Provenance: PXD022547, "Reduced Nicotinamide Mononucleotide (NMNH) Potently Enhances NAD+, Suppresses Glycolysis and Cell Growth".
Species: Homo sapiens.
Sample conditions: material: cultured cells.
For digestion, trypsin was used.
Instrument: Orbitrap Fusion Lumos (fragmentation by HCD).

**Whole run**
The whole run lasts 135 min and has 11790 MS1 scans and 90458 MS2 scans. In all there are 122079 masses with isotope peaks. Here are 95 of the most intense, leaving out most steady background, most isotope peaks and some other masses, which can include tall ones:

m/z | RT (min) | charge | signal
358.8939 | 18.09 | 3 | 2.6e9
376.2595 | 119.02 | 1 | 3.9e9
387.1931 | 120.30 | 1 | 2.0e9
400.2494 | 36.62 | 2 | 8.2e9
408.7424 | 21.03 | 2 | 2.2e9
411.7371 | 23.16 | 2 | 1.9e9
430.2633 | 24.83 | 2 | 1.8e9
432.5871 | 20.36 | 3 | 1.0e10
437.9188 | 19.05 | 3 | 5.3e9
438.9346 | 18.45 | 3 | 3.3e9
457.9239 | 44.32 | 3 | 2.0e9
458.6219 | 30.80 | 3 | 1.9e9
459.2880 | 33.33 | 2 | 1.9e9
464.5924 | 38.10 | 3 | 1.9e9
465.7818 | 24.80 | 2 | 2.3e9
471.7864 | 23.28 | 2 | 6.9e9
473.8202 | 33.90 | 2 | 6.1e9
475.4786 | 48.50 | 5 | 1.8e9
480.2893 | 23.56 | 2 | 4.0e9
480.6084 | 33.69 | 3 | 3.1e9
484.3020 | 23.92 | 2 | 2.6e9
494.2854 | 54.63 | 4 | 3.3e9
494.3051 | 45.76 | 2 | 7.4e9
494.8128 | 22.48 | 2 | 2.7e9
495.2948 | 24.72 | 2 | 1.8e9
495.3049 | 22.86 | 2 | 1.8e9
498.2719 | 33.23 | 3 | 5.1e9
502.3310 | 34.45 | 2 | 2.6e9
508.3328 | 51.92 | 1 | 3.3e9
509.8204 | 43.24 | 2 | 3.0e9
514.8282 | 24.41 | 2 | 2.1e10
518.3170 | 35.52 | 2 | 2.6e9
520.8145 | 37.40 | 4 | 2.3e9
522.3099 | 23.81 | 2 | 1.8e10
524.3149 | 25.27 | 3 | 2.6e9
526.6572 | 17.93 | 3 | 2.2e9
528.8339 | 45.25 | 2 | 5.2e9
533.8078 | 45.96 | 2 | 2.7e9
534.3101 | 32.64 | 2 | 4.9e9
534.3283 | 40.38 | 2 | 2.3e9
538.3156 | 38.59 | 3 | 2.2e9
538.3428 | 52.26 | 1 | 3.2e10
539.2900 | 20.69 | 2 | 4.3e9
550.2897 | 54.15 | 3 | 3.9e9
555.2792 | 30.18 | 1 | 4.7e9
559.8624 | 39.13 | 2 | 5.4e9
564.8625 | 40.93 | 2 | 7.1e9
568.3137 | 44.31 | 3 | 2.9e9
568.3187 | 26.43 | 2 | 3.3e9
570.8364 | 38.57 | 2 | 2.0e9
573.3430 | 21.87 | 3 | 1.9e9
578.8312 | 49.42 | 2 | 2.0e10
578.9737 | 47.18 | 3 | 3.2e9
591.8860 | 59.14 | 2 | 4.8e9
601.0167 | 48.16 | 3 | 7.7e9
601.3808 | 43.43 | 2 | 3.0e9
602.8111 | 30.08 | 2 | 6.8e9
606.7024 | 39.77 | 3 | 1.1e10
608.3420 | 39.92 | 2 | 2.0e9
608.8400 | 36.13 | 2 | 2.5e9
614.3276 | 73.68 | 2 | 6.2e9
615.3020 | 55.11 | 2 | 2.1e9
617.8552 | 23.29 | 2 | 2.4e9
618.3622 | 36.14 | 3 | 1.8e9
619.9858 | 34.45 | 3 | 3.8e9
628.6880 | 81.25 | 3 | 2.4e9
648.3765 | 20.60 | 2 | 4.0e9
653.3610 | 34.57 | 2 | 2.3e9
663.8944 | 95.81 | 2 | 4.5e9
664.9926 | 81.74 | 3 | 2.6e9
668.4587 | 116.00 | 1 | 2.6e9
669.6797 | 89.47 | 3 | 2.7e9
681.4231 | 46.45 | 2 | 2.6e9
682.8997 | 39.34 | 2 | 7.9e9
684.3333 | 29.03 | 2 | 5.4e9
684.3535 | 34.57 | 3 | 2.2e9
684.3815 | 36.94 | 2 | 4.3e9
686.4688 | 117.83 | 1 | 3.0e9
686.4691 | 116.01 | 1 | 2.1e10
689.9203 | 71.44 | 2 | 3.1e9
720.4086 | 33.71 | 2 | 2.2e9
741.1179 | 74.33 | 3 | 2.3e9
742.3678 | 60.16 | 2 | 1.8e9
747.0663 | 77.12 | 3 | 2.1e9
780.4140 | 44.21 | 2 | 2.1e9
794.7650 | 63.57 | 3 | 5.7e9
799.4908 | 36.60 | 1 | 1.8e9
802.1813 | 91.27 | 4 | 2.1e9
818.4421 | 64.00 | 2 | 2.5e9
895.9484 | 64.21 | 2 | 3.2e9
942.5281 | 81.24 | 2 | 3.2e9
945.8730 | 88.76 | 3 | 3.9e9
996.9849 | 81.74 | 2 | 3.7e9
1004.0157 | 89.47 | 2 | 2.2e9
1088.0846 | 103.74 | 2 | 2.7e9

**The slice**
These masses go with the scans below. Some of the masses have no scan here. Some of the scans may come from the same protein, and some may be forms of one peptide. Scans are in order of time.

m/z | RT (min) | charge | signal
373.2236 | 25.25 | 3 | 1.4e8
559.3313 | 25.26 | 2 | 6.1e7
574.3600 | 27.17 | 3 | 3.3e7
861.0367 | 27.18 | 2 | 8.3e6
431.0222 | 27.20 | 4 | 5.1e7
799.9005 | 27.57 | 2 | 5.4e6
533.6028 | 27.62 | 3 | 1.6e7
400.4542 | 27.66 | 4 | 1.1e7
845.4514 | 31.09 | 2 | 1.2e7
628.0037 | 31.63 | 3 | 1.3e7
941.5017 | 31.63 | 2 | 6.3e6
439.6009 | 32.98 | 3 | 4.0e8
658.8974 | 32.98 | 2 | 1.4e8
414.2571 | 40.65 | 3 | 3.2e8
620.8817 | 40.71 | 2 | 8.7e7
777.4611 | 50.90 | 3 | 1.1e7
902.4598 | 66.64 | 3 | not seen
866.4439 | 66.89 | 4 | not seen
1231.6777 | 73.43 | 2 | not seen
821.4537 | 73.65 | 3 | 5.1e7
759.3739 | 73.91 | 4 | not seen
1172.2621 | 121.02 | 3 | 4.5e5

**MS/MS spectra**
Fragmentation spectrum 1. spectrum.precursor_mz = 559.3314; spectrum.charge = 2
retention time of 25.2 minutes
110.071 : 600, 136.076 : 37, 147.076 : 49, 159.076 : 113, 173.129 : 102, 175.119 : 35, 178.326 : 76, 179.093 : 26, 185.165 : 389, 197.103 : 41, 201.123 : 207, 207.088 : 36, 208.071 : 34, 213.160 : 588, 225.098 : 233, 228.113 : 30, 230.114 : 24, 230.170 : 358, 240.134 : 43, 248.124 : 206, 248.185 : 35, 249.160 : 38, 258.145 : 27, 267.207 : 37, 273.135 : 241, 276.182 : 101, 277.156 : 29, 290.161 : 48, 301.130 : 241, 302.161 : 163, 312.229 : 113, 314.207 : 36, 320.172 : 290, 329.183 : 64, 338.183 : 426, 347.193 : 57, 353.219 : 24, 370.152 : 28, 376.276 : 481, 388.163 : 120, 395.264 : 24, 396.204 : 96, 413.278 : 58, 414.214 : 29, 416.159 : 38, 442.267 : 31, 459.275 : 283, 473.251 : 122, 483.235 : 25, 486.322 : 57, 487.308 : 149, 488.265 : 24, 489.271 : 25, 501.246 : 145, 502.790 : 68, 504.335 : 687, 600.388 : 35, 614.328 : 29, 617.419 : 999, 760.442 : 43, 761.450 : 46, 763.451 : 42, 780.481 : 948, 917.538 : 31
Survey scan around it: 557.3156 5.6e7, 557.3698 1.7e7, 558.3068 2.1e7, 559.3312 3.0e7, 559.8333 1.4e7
Marked peaks: 617.42 is y3+ | 780.48 is y4+ | 504.34 is y2+ | 110.07 is immonium H | 376.28 is y1+ | 338.18 is b3+ | 230.17 is whole tag | 320.17 is b3-H2O+ | 459.28 is y5++ | 273.14 is internal HY-CO | 301.13 is internal HY | 225.10 is internal SH | 201.12 is b2+ | 487.31 is y2-NH3+ | 501.25 is b4+ | 473.25 is a4+ | 388.16 is internal SHY | 173.13 is a2+ | 502.79 is y6++ | 486.32 is y2-H2O+ | 763.45 is y4-NH3+ | 197.10 is internal SH-CO | 249.16 is internal YL-CO | 136.08 is immonium Y | 207.09 is internal SH-H2O | 600.39 is y3-NH3+ | 917.54 is y5+ | 414.21 is internal HYL | 277.16 is internal YL | 614.33 is b5+ | 370.15 is internal SHY-H2O | 483.24 is b4-H2O+
Leading candidate: LSHYLQK(+229.16) - 0.99

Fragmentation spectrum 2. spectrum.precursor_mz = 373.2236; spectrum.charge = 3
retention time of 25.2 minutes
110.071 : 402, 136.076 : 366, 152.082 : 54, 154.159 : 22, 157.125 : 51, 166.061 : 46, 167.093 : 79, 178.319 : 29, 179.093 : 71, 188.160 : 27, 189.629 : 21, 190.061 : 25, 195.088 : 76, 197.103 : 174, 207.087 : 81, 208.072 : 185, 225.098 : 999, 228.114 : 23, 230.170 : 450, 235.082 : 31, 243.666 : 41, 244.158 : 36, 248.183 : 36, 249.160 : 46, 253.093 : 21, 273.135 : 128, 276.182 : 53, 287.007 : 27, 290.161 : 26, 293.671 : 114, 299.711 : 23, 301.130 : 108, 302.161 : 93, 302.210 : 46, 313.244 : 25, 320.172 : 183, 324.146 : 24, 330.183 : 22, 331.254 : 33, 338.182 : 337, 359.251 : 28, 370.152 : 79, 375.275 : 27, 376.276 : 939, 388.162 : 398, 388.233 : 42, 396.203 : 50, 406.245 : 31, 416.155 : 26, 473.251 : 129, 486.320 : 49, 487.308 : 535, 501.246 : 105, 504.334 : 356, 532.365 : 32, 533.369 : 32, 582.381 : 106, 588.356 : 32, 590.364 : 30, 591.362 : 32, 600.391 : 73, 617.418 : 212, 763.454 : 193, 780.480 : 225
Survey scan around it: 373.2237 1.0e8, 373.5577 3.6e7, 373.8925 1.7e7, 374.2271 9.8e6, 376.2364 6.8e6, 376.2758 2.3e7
The same neutral mass as scan 1, in a different charge state and at about the same time. Shared peaks include that scan's b3+, b4+, y1+, y2+, y3+ and y4+.
Marked peaks: 225.10 is internal SH | 376.28 is y1+ | 487.31 is y2-NH3+ | 230.17 is whole tag | 110.07 is immonium H | 388.16 is internal SHY | 136.08 is immonium Y | 504.33 is y2+ | 338.18 is b3+ | 780.48 is y4+ | 617.42 is y3+ | 763.45 is y4-NH3+ | 320.17 is b3-H2O+ | 197.10 is internal SH-CO | 473.25 is a4+ | 273.14 is internal HY-CO | 301.13 is internal HY | 501.25 is b4+ | 207.09 is internal SH-H2O | 370.15 is internal SHY-H2O | 600.39 is y3-NH3+ | 486.32 is y2-H2O+ | 244.16 is y2-NH3++ | 359.25 is y1-NH3+
Leading candidate: LSHYLQK(+229.16) - 0.95

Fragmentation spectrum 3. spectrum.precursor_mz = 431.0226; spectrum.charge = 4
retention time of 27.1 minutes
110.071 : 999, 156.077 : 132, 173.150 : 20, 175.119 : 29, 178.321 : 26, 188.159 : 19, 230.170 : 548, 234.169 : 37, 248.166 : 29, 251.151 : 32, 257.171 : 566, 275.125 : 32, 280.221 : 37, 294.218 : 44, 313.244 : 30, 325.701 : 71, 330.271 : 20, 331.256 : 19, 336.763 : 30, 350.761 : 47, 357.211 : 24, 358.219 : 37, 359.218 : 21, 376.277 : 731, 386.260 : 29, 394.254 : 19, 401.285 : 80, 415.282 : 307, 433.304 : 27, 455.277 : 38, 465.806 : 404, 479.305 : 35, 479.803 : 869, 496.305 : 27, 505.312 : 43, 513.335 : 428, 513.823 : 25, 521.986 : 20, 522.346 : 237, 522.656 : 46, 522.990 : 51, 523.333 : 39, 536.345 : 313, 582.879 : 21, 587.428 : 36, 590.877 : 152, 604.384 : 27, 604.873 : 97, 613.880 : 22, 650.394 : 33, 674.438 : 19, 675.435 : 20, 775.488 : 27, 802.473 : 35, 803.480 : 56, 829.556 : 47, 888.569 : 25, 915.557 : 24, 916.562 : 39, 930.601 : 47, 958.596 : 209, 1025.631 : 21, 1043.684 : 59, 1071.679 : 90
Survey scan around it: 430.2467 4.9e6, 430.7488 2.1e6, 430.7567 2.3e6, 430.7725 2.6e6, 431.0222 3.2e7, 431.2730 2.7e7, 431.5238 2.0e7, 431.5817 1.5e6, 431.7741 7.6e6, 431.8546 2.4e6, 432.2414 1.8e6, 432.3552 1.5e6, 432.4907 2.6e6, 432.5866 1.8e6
Marked peaks: 110.07 is immonium H | 479.80 is b4++ | 376.28 is y1+ | 257.17 is y2++ | 230.17 is whole tag | 513.34 is y2+ | 536.35 is b5++ | 415.28 is b3++ | 958.60 is b4+ | 604.87 is b6++ | 1071.68 is b5+ | 325.70 is y3++ | 1043.68 is a5+ | 829.56 is b3+ | 350.76 is b2++ | 930.60 is a4+ | 294.22 is b1++ | 587.43 is b1+ | 650.39 is y3+ | 251.15 is internal LH | 275.13 is internal HH | 496.31 is y2-NH3+
Leading candidate: (+229.16)-K(+229.16)LEELHHK(+229.16) - 0.99

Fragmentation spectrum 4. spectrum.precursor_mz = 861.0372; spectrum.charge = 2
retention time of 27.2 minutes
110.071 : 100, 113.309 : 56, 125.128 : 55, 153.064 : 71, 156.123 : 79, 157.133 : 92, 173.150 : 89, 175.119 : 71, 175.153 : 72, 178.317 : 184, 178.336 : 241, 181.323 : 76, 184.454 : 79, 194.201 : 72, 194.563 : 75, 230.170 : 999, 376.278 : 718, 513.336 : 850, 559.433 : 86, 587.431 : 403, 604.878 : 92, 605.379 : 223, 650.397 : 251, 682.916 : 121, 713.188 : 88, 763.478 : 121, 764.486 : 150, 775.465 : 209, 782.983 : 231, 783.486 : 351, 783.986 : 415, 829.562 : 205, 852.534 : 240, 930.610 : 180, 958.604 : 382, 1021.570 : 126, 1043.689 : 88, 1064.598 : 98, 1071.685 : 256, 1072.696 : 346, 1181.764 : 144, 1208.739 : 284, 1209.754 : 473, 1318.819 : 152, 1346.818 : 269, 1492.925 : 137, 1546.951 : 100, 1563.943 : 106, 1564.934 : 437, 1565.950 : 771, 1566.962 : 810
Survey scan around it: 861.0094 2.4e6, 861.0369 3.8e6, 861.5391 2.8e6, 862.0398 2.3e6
Same neutral mass as scan 3, at another charge and at about the same time. Recurring here: that scan's b1+, b3+, b4+, b5+, b6++, y1+, y2+ and y3+.
Marked peaks: 230.17 is whole tag | 513.34 is y2+ | 376.28 is y1+ | 587.43 is b1+ | 958.60 is b4+ | 1208.74 is b6+ | 1071.69 is b5+ | 650.40 is y3+ | 852.53 is precursor-NH3++ | 829.56 is b3+ | 930.61 is a4+ | 1021.57 is y6+ | 763.48 is y4+ | 110.07 is immonium H | 604.88 is b6++ | 1043.69 is a5+ | 559.43 is a1+
Leading candidate: (+229.16)-K(+229.16)LEELHHK(+229.16) - 0.99

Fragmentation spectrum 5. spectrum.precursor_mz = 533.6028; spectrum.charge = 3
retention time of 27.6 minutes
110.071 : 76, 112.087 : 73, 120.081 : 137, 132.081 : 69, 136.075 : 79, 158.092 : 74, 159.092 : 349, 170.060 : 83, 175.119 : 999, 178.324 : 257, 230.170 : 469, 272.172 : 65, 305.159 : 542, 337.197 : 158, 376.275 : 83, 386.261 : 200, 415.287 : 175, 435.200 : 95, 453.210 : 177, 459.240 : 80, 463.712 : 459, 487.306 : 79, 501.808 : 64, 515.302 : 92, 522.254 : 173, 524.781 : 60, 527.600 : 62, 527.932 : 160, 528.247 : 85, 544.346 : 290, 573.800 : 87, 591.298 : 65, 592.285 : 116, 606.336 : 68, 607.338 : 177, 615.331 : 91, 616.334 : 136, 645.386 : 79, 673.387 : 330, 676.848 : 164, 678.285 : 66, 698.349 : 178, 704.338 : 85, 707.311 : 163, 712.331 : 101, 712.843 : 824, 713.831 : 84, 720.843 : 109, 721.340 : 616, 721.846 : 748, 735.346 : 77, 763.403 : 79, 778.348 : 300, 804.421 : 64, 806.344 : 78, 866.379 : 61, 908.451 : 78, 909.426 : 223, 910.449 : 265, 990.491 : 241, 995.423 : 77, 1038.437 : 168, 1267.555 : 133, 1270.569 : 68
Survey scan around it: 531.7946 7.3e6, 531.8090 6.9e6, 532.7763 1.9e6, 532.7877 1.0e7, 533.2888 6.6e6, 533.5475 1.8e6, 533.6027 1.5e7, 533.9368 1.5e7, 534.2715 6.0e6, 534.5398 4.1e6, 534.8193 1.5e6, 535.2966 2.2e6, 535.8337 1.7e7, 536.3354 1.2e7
Marked peaks: 175.12 is y1+ | 712.84 is b9++ | 305.16 is y4++ | 230.17 is whole tag | 463.71 is y7++ | 159.09 is immonium W | 673.39 is b3+ | 778.35 is y6-NH3+ | 544.35 is b2+ | 990.49 is b6+ | 698.35 is y9-NH3++ | 453.21 is y3+ | 1038.44 is y8-NH3+ | 707.31 is y5-NH3+ | 527.93 is precursor-NH3+++ | 337.20 is b3++ | 592.29 is y4-NH3+ | 435.20 is y3-H2O+ | 573.80 is b7++ | 704.34 is b9-NH3++ | 136.08 is immonium Y | 645.39 is a3+ | 487.31 is internal K(+229.16)E | 158.09 is y1-NH3+ | 112.09 is immonium R-NH3 | 591.30 is y4-H2O+ | 804.42 is b4+ | 527.60 is precursor-H2O+++
Leading candidate: WK(+229.16)EMADRYDR - 0.99

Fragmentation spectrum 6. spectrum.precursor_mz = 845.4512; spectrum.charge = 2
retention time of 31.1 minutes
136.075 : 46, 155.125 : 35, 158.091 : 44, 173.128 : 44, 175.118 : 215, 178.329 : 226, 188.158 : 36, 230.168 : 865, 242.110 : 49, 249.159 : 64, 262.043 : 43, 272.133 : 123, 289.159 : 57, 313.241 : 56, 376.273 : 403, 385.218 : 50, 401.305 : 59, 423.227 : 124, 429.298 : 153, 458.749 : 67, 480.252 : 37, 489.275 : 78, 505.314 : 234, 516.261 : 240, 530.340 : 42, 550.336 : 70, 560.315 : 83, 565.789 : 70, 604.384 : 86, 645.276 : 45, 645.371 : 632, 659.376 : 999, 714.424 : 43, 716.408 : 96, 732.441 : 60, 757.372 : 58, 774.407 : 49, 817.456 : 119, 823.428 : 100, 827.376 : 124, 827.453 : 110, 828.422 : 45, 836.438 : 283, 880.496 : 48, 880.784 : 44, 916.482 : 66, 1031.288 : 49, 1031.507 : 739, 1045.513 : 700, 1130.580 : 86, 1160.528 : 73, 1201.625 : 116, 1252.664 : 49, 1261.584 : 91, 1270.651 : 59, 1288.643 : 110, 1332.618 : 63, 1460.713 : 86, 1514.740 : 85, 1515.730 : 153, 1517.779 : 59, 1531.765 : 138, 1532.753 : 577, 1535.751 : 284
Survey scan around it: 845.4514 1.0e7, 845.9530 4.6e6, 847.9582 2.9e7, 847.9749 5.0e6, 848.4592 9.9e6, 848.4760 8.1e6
Marked peaks: 659.38 is y6+ | 230.17 is whole tag | 1031.51 is b8+ | 1045.51 is y10+ | 645.37 is b4+ | 836.44 is precursor-H2O++ | 516.26 is b8++ | 175.12 is y1+ | 429.30 is b2+ | 423.23 is y8++ | 272.13 is y2-NH3+ | 1201.63 is b10+ | 827.45 is b6-H2O+ | 1288.64 is b11+ | 716.41 is b5+ | 1261.58 is y12+ | 1130.58 is b9+ | 560.32 is y5+ | 489.28 is y4+ | 1160.53 is y11+ | 565.79 is b9++ | 458.75 is b7++ | 916.48 is b7+ | 1332.62 is y13+ | 1270.65 is b11-H2O+ | 401.31 is a2+ | 757.37 is y7-NH3+ | 289.16 is y2+ | 385.22 is y3-NH3+ | 774.41 is y7+ | 828.42 is b6-NH3+ | 158.09 is y1-NH3+ | 530.34 is b3+
Leading candidate: K(+229.16)ATDAEADVASLNR - 0.55; alternatively (+229.16)-KATDAEADVASLNR - 0.45

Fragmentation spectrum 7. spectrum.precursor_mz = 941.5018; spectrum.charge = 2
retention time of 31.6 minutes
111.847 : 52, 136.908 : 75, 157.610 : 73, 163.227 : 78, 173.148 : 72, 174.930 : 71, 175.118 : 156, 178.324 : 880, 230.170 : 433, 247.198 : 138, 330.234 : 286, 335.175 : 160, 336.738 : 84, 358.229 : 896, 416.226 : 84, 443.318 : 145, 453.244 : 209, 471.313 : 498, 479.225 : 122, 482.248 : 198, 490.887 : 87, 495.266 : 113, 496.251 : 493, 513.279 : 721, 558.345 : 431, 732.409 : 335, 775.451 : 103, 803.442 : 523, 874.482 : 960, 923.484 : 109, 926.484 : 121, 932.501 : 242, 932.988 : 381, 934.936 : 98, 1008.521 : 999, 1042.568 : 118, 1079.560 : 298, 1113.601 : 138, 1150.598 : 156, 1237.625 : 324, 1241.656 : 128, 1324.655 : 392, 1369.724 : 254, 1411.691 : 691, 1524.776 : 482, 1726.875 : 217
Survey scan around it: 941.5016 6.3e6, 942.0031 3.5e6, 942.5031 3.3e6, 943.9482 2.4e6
Marked peaks: 1008.52 is y10+ | 874.48 is b7+ | 358.23 is b1+ | 513.28 is y5+ | 1411.69 is y15+ | 803.44 is b6+ | 471.31 is b2+ | 496.25 is y5-NH3+ | 1524.78 is y16+ | 230.17 is whole tag | 558.35 is b3+ | 1324.66 is y14+ | 932.99 is precursor-NH3++ | 732.41 is b5+ | 1237.63 is y13+ | 1079.56 is y11+ | 330.23 is a1+ | 1369.72 is b12+ | 932.50 is precursor-H2O++ | 175.12 is y1+ | 1150.60 is y12+ | 443.32 is a2+ | 1113.60 is b10+ | 1241.66 is b11+ | 1042.57 is b9+ | 495.27 is y5-H2O+ | 775.45 is a6+ | 416.23 is y4+
Leading candidate: (+229.16)-QLSSSAAPAAQQPPGSR - 0.99

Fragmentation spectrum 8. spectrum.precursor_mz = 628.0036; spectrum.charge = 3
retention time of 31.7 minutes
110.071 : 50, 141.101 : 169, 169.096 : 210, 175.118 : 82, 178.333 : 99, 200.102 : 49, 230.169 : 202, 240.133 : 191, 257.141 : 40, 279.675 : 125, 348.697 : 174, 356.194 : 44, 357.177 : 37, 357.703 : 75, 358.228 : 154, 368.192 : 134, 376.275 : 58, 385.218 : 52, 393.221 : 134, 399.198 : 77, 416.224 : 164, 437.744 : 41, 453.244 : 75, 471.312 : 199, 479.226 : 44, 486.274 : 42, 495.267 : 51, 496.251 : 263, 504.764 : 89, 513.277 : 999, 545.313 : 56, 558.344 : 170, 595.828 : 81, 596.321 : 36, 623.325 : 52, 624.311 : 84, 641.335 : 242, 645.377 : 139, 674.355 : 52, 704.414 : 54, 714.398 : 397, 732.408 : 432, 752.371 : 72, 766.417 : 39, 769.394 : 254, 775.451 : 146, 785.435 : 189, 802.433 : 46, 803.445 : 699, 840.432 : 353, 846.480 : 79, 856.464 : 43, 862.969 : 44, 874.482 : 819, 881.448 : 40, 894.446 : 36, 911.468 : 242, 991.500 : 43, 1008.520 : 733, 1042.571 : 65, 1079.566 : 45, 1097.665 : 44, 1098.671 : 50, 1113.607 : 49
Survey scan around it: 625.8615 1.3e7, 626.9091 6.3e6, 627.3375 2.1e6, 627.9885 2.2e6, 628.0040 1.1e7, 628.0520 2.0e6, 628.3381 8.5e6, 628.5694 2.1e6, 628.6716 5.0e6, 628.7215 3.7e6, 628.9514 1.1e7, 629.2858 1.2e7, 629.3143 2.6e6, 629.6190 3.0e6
Same neutral mass as scan 7, at another charge and at about the same time. Recurring here: scan 7's b7+, b9+, b10+, y1+, y4+, y5+, y10+ and y11+.
Marked peaks: 513.28 is y5+ | 874.48 is b7+ | 1008.52 is y10+ | 803.45 is b6+ | 732.41 is b5+ | 714.40 is b5-H2O+ | 840.43 is y8+ | 496.25 is y5-NH3+ | 769.39 is y7+ | 641.34 is y6+ | 911.47 is y9+ | 169.10 is internal AP | 230.17 is whole tag | 471.31 is b2+ | 240.13 is internal AAP | 785.44 is b6-H2O+ | 558.34 is b3+ | 141.10 is internal AP-CO | 416.22 is y4+ | 358.23 is b1+ | 775.45 is a6+ | 645.38 is b4+ | 368.19 is internal PAAQ | 504.76 is y10++ | 624.31 is y6-NH3+ | 175.12 is y1+ | 399.20 is y4-NH3+ | 752.37 is y7-NH3+ | 1042.57 is b9+ | 704.41 is a5+ | 623.33 is y6-H2O+ | 495.27 is y5-H2O+ | 200.10 is y4-NH3++ | 1113.61 is b10+ | 1079.57 is y11+ | 991.50 is y10-NH3+ | 856.46 is b7-H2O+ | 257.14 is y5++ | 894.45 is y9-NH3+
Leading candidate: (+229.16)-QLSSSAAPAAQQPPGSR - 0.99

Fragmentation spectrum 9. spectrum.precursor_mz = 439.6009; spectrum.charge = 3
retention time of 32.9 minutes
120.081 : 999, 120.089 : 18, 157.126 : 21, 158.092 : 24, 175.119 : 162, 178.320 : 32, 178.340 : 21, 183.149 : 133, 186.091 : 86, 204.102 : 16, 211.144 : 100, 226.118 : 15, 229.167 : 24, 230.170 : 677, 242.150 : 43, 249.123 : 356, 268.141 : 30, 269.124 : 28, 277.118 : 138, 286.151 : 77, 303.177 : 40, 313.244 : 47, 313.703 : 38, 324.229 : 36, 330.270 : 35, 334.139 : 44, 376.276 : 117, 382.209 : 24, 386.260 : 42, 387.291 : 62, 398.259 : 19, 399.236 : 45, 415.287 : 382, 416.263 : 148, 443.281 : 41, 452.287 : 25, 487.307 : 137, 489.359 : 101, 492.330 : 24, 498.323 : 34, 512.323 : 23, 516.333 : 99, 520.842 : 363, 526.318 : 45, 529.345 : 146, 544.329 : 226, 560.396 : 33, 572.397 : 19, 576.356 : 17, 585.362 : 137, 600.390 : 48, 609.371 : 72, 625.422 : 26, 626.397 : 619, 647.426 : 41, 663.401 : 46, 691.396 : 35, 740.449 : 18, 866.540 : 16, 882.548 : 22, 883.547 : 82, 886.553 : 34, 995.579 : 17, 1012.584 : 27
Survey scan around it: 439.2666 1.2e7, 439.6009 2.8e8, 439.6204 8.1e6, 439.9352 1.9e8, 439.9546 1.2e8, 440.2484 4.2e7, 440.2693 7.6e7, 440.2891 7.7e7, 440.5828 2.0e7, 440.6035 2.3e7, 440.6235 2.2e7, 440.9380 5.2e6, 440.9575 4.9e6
Marked peaks: 120.08 is immonium F | 230.17 is whole tag | 626.40 is y5+ | 415.29 is internal GK(+229.16) | 520.84 is y7++ | 249.12 is a2+ | 544.33 is internal EGK(+229.16) | 175.12 is y1+ | 416.26 is y3+ | 529.35 is y4+ | 277.12 is b2+ | 585.36 is y8++ | 183.15 is internal PL-CO | 211.14 is internal PL | 286.15 is y2-NH3+ | 609.37 is y5-NH3+ | 387.29 is internal GK(+229.16)-CO | 663.40 is a4+ | 526.32 is internal EGK(+229.16)-H2O | 399.24 is y3-NH3+ | 334.14 is b3+ | 242.15 is internal LQ | 303.18 is y2+ | 313.70 is y5++ | 324.23 is internal PLL | 691.40 is b4+ | 625.42 is internal GK(+229.16)PL | 452.29 is internal PLLQ | 492.33 is y6++ | 158.09 is y1-NH3+ | 512.32 is y4-NH3+ | 576.36 is y8-H2O++
Leading candidate: FEGK(+229.16)PLLQR - 0.99

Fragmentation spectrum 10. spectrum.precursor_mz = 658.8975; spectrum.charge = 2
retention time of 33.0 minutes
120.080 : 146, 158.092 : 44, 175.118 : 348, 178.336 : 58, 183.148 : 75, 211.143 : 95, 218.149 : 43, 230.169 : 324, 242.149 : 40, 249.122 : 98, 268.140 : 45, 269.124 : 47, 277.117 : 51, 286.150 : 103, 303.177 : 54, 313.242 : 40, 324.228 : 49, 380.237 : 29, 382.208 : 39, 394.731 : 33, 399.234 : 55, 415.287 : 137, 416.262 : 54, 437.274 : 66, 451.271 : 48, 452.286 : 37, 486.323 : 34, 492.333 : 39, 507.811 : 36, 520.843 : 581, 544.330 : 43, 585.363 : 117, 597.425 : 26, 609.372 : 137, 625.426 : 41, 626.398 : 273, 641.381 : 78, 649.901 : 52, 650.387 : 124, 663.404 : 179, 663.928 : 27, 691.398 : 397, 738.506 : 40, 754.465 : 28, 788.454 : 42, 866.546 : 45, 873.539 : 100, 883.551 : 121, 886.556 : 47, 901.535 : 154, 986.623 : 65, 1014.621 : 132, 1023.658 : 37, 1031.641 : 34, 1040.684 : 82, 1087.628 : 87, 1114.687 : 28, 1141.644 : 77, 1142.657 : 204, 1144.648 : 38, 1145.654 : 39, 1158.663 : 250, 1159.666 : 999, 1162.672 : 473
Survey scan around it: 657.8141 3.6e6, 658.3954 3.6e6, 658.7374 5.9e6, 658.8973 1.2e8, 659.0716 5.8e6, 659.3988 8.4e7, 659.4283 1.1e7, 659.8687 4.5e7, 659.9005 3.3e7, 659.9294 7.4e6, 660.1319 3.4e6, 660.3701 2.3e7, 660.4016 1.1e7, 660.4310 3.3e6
Same neutral mass as scan 9, at another charge and at about the same time. Shared peaks include scan 9's b4+, y1+, y2+, y3+, y5+, y6++, y7++ and y8++.
Marked peaks: 520.84 is y7++ | 691.40 is b4+ | 175.12 is y1+ | 230.17 is whole tag | 626.40 is y5+ | 663.40 is a4+ | 901.54 is b6+ | 120.08 is immonium F | 609.37 is y5-NH3+ | 415.29 is internal GK(+229.16) | 1014.62 is b7+ | 650.39 is precursor-NH3++ | 585.36 is y8++ | 286.15 is y2-NH3+ | 873.54 is a6+ | 249.12 is a2+ | 211.14 is internal PL | 1040.68 is y7+ | 641.38 is internal EGK(+229.16)P | 183.15 is internal PL-CO | 986.62 is a7+ | 399.23 is y3-NH3+ | 416.26 is y3+ | 303.18 is y2+ | 649.90 is precursor-H2O++ | 277.12 is b2+ | 324.23 is internal PLL | 451.27 is b6++ | 158.09 is y1-NH3+ | 544.33 is internal EGK(+229.16) | 788.45 is b5+ | 625.43 is internal GK(+229.16)PL | 242.15 is internal LQ | 492.33 is y6++ | 1023.66 is y7-NH3+ | 452.29 is internal PLLQ | 507.81 is b7++ | 394.73 is b5++
Leading candidate: FEGK(+229.16)PLLQR - 0.99

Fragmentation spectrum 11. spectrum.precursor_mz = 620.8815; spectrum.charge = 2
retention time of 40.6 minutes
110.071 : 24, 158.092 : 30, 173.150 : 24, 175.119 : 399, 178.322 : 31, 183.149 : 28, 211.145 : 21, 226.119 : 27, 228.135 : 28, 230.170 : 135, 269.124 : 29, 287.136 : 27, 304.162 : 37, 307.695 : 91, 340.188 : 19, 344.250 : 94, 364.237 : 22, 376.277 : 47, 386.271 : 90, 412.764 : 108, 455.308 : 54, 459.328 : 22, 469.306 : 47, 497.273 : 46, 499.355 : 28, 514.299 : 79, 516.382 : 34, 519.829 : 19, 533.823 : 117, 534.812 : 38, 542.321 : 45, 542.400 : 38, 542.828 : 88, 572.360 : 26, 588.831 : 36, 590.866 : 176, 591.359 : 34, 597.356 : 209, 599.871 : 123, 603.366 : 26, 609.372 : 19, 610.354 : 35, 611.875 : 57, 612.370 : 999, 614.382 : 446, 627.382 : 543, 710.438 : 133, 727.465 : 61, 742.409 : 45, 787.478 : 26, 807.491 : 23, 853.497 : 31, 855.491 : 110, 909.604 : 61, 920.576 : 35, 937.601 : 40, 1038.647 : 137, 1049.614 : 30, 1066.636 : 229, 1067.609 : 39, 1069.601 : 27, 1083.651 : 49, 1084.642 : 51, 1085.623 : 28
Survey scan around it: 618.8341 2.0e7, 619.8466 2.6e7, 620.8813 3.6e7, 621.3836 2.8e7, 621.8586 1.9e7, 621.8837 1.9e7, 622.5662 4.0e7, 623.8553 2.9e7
Marked peaks: 612.37 is precursor-NH3++ | 627.38 is y5+ | 614.38 is b3+ | 175.12 is y1+ | 1066.64 is b7+ | 597.36 is b3-NH3+ | 1038.65 is a7+ | 230.17 is whole tag | 710.44 is b4-NH3+ | 533.82 is b7++ | 855.49 is y7+ | 412.76 is b5++ | 386.27 is b1+ | 514.30 is y4+ | 727.47 is b4+ | 909.60 is a6+ | 611.88 is precursor-H2O++ | 469.31 is b6++ | 497.27 is y4-NH3+ | 742.41 is y6+ | 937.60 is b6+ | 304.16 is y2+ | 610.35 is y5-NH3+ | 920.58 is b6-NH3+ | 1049.61 is b7-NH3+ | 158.09 is y1-NH3+ | 183.15 is internal LP-CO | 499.36 is b2+ | 287.14 is y2-NH3+ | 807.49 is b5-NH3+ | 364.24 is b4++ | 211.15 is internal LP | 340.19 is internal PIE | 609.37 is y5-H2O+
Leading candidate: (+229.16)-RLDLPIER - 0.99

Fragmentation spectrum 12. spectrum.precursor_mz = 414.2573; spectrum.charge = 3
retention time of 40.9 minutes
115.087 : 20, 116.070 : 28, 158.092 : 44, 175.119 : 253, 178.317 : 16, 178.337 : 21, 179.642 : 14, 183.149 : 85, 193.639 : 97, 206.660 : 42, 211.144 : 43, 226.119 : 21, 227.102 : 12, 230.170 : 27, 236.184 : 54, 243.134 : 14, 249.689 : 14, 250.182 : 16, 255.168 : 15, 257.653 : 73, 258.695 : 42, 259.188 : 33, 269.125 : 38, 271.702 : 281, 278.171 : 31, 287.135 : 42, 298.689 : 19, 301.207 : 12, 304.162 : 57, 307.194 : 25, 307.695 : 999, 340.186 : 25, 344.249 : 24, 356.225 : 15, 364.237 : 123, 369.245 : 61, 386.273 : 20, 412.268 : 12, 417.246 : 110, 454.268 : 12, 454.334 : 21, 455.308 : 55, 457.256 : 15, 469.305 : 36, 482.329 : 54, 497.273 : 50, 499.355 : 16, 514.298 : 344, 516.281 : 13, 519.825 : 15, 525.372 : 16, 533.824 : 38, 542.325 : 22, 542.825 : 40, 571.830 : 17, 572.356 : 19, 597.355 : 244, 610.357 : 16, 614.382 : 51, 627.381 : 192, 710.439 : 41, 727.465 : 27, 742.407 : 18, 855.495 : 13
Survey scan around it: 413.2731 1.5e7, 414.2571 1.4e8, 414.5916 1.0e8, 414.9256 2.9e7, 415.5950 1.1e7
Same neutral mass as scan 11, in a different charge state and at about the same time. The peaks in common include that scan's b6++, b7++, y1+, y2+, y4+, y5+, y6+ and y7+.
Marked peaks: 307.70 is b3++ | 514.30 is y4+ | 175.12 is y1+ | 597.36 is b3-NH3+ | 627.38 is y5+ | 364.24 is b4++ | 417.25 is y3+ | 193.64 is b1++ | 183.15 is internal LP-CO | 257.65 is y4++ | 304.16 is y2+ | 482.33 is b2-NH3+ | 614.38 is b3+ | 497.27 is y4-NH3+ | 158.09 is y1-NH3+ | 211.14 is internal LP | 287.14 is y2-NH3+ | 710.44 is b4-NH3+ | 533.82 is b7++ | 469.31 is b6++ | 230.17 is whole tag | 727.47 is b4+ | 340.19 is internal PIE | 386.27 is b1+ | 298.69 is b3-H2O++ | 742.41 is y6+ | 250.18 is b2++ | 610.36 is y5-NH3+ | 499.36 is b2+ | 243.13 is internal IE | 855.50 is y7+
Leading candidate: (+229.16)-RLDLPIER - 0.99

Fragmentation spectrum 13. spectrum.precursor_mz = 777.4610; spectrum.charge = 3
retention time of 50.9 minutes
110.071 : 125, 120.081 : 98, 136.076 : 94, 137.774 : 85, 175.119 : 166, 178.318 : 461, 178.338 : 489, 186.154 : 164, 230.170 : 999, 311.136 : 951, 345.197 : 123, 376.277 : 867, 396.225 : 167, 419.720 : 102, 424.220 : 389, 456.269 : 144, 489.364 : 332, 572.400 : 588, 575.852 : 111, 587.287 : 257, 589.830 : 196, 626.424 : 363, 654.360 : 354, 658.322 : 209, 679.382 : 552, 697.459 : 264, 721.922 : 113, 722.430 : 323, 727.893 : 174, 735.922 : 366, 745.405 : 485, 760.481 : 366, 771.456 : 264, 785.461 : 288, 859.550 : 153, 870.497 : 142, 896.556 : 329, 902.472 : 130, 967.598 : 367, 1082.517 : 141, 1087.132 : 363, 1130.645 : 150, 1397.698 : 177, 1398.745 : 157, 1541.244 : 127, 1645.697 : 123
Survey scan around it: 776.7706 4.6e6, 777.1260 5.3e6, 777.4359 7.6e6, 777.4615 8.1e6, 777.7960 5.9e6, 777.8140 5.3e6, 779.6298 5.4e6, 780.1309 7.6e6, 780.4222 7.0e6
Marked peaks: nothing assigned
Leading candidate: no reliable match

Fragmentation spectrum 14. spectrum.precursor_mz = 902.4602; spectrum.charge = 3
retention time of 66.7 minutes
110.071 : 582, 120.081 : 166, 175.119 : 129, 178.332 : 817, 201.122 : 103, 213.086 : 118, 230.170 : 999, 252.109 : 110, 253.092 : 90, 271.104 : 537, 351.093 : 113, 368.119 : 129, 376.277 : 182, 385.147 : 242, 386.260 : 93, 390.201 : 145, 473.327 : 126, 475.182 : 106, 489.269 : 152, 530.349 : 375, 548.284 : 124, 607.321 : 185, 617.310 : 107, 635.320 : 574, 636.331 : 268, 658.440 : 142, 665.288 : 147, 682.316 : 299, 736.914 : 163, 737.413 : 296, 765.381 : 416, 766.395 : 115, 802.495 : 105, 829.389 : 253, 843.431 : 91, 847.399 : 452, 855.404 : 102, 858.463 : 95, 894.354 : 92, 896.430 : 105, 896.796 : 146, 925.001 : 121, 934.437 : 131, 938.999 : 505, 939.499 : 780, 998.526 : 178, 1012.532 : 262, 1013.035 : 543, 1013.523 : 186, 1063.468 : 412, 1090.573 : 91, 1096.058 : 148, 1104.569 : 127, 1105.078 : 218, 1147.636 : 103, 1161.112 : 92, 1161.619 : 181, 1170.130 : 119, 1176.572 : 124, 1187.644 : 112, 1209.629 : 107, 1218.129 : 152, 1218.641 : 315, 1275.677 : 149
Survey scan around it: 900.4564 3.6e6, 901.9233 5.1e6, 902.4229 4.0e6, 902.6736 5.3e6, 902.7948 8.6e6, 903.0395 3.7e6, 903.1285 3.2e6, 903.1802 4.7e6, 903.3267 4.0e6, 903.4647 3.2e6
Marked peaks: 230.17 is whole tag | 939.50 is b14++ 13C | 110.07 is immonium H | 635.32 is b5+ | 1013.04 is b15++ 13C | 271.10 is y2+ | 939.00 is b14++ | 847.40 is b7+ | 1063.47 is b9+ | 1218.64 is b19++ 13C | 682.32 is y6+ | 1012.53 is b15++ | 829.39 is y7+ | 385.15 is y3+ | 1105.08 is b17++ 13C | 607.32 is a5+ | 1161.62 is b18++ 13C | 120.08 is immonium F | 1218.13 is b19++ | 1096.06 is b17-NH3++ | 665.29 is y6-NH3+ | 896.80 is precursor-NH3+++ | 934.44 is b8+ | 368.12 is y3-NH3+ | 1104.57 is b17++ | 548.28 is b4+ | 1176.57 is b10+ | 213.09 is internal PD | 252.11 is internal NH | 617.31 is b5-H2O+ | 1209.63 is b19-NH3++ | 201.12 is internal SI | 1161.11 is b18++ | 253.09 is y2-H2O+
Leading candidate: (+229.16)-SGSSSPDSEITELK(+229.16)FPSINHD - 0.99

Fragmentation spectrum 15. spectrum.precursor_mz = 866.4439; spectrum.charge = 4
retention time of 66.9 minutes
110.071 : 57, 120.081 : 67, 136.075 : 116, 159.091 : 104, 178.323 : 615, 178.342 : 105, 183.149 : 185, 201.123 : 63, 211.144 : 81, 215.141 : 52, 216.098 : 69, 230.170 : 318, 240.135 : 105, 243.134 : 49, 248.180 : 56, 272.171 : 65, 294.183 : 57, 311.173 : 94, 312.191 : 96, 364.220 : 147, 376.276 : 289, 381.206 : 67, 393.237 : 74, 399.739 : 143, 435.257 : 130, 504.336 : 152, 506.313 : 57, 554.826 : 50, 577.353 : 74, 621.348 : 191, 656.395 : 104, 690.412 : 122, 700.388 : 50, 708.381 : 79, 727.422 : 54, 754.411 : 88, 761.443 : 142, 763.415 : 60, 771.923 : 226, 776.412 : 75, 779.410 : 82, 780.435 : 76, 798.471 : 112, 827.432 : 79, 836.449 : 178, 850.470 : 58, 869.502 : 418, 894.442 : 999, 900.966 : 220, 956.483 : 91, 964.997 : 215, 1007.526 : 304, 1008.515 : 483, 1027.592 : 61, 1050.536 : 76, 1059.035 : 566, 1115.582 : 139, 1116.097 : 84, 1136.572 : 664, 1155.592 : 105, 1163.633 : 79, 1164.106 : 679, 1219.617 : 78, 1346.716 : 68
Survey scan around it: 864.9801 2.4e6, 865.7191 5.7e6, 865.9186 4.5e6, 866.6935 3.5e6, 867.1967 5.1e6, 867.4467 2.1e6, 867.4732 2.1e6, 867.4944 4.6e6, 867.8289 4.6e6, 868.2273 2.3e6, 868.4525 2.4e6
Marked peaks: 894.44 is b6+ | 1164.11 is y17++ | 1136.57 is b8+ | 1059.04 is y15++ | 1008.52 is y14++ | 230.17 is whole tag | 1007.53 is b7+ | 376.28 is y1+ | 771.92 is y10++ | 900.97 is y12++ | 965.00 is y13++ | 621.35 is b3+ | 183.15 is internal PI-CO | 836.45 is y11++ | 504.34 is y2+ | 761.44 is y4+ | 1115.58 is y16++ | 690.41 is y3+ | 136.08 is immonium Y | 1155.59 is y17-NH3++ | 159.09 is immonium W | 312.19 is internal PIT | 956.48 is y13-NH3++ | 779.41 is b5+ | 211.14 is internal PI | 708.38 is b4+ | 827.43 is y11-H2O++ | 1219.62 is y18-H2O++ | 1050.54 is y15-NH3++ | 776.41 is y17+++ | 393.24 is b1+ | 216.10 is internal SQ | 1346.72 is b10+ | 763.42 is y10-NH3++ | 506.31 is b2+ | 110.07 is immonium H | 294.18 is internal PIT-H2O | 215.14 is internal IT | 243.13 is internal LE
Leading candidate: (+229.16)-YIDSADLEPITSQEEPVRYHEAWQK(+229.16) - 0.99

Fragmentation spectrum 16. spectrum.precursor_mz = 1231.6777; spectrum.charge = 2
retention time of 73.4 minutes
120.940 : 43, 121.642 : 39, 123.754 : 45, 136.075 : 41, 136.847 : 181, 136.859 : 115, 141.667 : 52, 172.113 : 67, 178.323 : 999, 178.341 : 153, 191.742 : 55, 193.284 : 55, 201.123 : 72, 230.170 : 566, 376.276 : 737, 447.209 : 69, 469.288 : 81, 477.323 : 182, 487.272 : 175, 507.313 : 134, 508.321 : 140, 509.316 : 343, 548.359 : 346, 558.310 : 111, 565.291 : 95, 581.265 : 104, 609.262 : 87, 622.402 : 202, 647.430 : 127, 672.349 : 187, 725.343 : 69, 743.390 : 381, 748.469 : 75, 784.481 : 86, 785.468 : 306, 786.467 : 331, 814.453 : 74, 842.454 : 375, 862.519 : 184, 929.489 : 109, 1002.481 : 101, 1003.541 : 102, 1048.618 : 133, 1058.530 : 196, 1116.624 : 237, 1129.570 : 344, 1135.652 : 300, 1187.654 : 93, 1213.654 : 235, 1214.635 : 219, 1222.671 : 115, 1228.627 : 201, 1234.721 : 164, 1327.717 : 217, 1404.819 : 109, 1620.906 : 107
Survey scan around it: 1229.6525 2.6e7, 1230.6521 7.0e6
Marked peaks: 376.28 is y1+ | 230.17 is whole tag | 743.39 is b5+ | 842.45 is b6+ | 548.36 is y3+ | 1129.57 is b9+ | 1135.65 is y9+ | 1327.72 is b11+ | 1228.63 is b10+ | 1058.53 is b8+ | 672.35 is b4+ | 862.52 is y6+ | 477.32 is y2+ | 487.27 is b2+ | 1234.72 is y10+ | 1048.62 is y8+ | 647.43 is y4+ | 1222.67 is precursor-H2O++ | 558.31 is b3+ | 1404.82 is y12+ | 929.49 is b7+ | 1620.91 is y14+ | 748.47 is y5+ | 201.12 is internal TV
Leading candidate: (+229.16)-EQANAVSEAVVSSVNTVATK(+229.16) - 0.99

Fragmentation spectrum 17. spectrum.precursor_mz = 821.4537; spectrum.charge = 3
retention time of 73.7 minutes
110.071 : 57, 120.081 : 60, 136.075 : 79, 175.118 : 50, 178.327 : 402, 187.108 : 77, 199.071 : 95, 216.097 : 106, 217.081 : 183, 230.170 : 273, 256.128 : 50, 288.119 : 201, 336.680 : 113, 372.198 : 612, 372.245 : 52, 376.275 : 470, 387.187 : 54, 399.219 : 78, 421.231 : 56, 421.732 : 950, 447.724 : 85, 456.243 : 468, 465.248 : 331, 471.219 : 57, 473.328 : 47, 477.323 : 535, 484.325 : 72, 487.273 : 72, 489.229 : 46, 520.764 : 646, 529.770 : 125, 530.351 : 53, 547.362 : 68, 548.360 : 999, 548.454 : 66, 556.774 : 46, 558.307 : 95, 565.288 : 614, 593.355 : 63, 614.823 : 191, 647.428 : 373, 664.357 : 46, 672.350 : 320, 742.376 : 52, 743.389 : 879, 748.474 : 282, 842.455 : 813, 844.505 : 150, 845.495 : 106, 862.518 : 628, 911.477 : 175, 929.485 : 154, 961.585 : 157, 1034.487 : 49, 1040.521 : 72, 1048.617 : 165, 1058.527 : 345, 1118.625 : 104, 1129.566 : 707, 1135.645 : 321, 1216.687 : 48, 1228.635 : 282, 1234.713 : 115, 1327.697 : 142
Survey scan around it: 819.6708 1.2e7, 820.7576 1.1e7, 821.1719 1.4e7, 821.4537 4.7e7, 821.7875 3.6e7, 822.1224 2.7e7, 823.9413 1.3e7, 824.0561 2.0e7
Same neutral mass as scan 16, at another charge and at about the same time. Recurring here: scan 16's y2+, y3+, y4+, y5+, y6+, y8+, y9+ and y10+.
Marked peaks: 548.36 is y3+ | 743.39 is b5+ | 842.46 is b6+ | 1129.57 is b9+ | 862.52 is y6+ | 477.32 is y2+ | 376.28 is y1+ | 647.43 is y4+ | 1058.53 is b8+ | 1135.65 is y9+ | 672.35 is b4+ | 1228.64 is b10+ | 748.47 is y5+ | 230.17 is whole tag | 288.12 is internal SEA | 217.08 is internal SE | 911.48 is b7-H2O+ | 1048.62 is y8+ | 961.59 is y7+ | 929.49 is b7+ | 844.51 is y6-H2O+ | 1327.70 is b11+ | 1234.71 is y10+ | 845.50 is y6-NH3+ | 216.10 is internal NT | 1118.63 is y9-NH3+ | 558.31 is b3+ | 199.07 is internal SE-H2O | 187.11 is internal VS | 487.27 is b2+ | 1040.52 is b8-H2O+ | 387.19 is internal AVSE | 530.35 is y3-H2O+
Leading candidate: (+229.16)-EQANAVSEAVVSSVNTVATK(+229.16) - 0.99

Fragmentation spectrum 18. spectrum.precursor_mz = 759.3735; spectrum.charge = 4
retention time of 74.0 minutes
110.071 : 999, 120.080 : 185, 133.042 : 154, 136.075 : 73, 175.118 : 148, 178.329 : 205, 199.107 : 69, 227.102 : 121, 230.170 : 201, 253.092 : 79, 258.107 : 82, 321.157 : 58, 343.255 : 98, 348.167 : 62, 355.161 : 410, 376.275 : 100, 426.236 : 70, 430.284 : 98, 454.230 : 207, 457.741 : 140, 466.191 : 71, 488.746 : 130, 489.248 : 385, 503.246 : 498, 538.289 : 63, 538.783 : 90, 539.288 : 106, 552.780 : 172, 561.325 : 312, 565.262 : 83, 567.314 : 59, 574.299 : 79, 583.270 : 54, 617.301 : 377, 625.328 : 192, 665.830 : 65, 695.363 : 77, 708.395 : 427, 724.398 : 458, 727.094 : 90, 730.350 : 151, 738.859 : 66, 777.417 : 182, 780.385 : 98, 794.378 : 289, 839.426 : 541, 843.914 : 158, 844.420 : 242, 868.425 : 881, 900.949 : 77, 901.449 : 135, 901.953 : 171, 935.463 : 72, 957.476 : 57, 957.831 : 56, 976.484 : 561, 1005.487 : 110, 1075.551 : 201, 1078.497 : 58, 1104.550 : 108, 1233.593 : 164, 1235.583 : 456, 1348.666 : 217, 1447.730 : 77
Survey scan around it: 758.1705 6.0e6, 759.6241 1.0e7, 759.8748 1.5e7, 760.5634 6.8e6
Marked peaks: 110.07 is immonium H | 868.43 is b5+ | 976.48 is y8+ | 839.43 is y7+ | 503.25 is b6++ | 724.40 is y6+ | 1235.58 is y10+ | 708.40 is b4+ | 355.16 is internal PEQ | 617.30 is b8++ | 561.33 is b3+ | 794.38 is b11++ | 844.42 is b12++ 13C | 1348.67 is y11+ | 454.23 is internal PEQV | 1075.55 is y9+ | 230.17 is whole tag | 625.33 is y5+ | 120.08 is immonium F | 552.78 is b7++ | 901.95 is y15++ 13C | 1233.59 is b8+ | 843.91 is b12++ | 133.04 is immonium C(cam) | 730.35 is b10++ | 175.12 is y1+ | 901.45 is y15++ | 488.75 is y8++ | 227.10 is internal EP | 1005.49 is b6+ | 1104.55 is b7+ | 343.26 is b1+ | 430.28 is b2+ | 258.11 is internal EQ | 253.09 is internal HD | 1447.73 is y12+ | 136.08 is immonium Y | 199.11 is internal EP-CO | 665.83 is b9++ | 567.31 is internal PEQVI | 321.16 is y2-NH3+
Leading candidate: (+229.16)-ISMFC(+57.02)HVEPEQVIC(+57.02)VHDVSSIYR - 0.99

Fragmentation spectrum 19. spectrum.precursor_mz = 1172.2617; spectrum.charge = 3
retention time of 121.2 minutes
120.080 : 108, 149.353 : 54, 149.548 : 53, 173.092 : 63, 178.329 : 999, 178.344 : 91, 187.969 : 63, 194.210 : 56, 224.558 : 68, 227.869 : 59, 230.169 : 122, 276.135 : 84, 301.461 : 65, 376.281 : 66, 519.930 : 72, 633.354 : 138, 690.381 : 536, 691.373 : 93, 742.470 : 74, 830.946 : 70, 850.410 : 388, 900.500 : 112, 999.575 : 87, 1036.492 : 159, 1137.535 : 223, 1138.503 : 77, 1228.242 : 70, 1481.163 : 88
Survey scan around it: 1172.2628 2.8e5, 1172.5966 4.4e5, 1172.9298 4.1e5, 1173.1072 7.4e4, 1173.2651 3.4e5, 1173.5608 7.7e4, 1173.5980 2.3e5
Marked peaks: nothing assigned
Leading candidate: none found

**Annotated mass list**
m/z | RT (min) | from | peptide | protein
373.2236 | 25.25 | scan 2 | LSHYLQK(+229.16) | CTPS1
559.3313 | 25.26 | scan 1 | LSHYLQK(+229.16) | CTPS1
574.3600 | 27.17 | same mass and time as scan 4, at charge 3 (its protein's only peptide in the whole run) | (+229.16)-K(+229.16)LEELHHK(+229.16) | PKN2 (rests on one peptide)
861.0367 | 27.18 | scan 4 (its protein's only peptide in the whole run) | (+229.16)-K(+229.16)LEELHHK(+229.16) | PKN2 (rests on one peptide)
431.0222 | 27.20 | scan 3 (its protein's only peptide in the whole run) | (+229.16)-K(+229.16)LEELHHK(+229.16) | PKN2 (rests on one peptide)
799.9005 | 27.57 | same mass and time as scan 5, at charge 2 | WK(+229.16)EMADRYDR | CTPS1
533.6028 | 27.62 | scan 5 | WK(+229.16)EMADRYDR | CTPS1
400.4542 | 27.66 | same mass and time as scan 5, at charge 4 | WK(+229.16)EMADRYDR | CTPS1
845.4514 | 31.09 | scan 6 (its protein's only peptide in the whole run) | K(+229.16)ATDAEADVASLNR (site uncertain) | TPM2 (or a close relative) (rests on one peptide)
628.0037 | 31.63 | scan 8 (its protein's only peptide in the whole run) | (+229.16)-QLSSSAAPAAQQPPGSR | TPCN1 (rests on one peptide)
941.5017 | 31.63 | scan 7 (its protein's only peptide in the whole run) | (+229.16)-QLSSSAAPAAQQPPGSR | TPCN1 (rests on one peptide)
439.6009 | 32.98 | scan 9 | FEGK(+229.16)PLLQR | BOLA2
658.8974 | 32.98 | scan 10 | FEGK(+229.16)PLLQR | BOLA2
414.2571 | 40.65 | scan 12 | (+229.16)-RLDLPIER | CTPS1
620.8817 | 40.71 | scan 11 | (+229.16)-RLDLPIER | CTPS1
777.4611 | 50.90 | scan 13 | unlabelled | -
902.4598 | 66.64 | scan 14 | (+229.16)-SGSSSPDSEITELK(+229.16)FPSINHD | CTPS1
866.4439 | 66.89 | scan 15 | (+229.16)-YIDSADLEPITSQEEPVRYHEAWQK(+229.16) | CTPS1
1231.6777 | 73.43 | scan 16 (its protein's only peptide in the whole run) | (+229.16)-EQANAVSEAVVSSVNTVATK(+229.16) | SNCG (rests on one peptide)
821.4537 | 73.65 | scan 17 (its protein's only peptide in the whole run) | (+229.16)-EQANAVSEAVVSSVNTVATK(+229.16) | SNCG (rests on one peptide)
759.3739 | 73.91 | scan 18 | (+229.16)-ISMFC(+57.02)HVEPEQVIC(+57.02)VHDVSSIYR | CTPS1
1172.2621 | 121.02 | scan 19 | unlabelled | -

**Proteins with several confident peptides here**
- Scans 1, 2, 5, 11, 12, 14, 15 and 18: 6 peptides of CTP synthase 1 (CTPS1, P17812). These scans cover residues 230-252, 269-276, 285-294, 336-360, 551-557 and 571-591 of its 591 residues.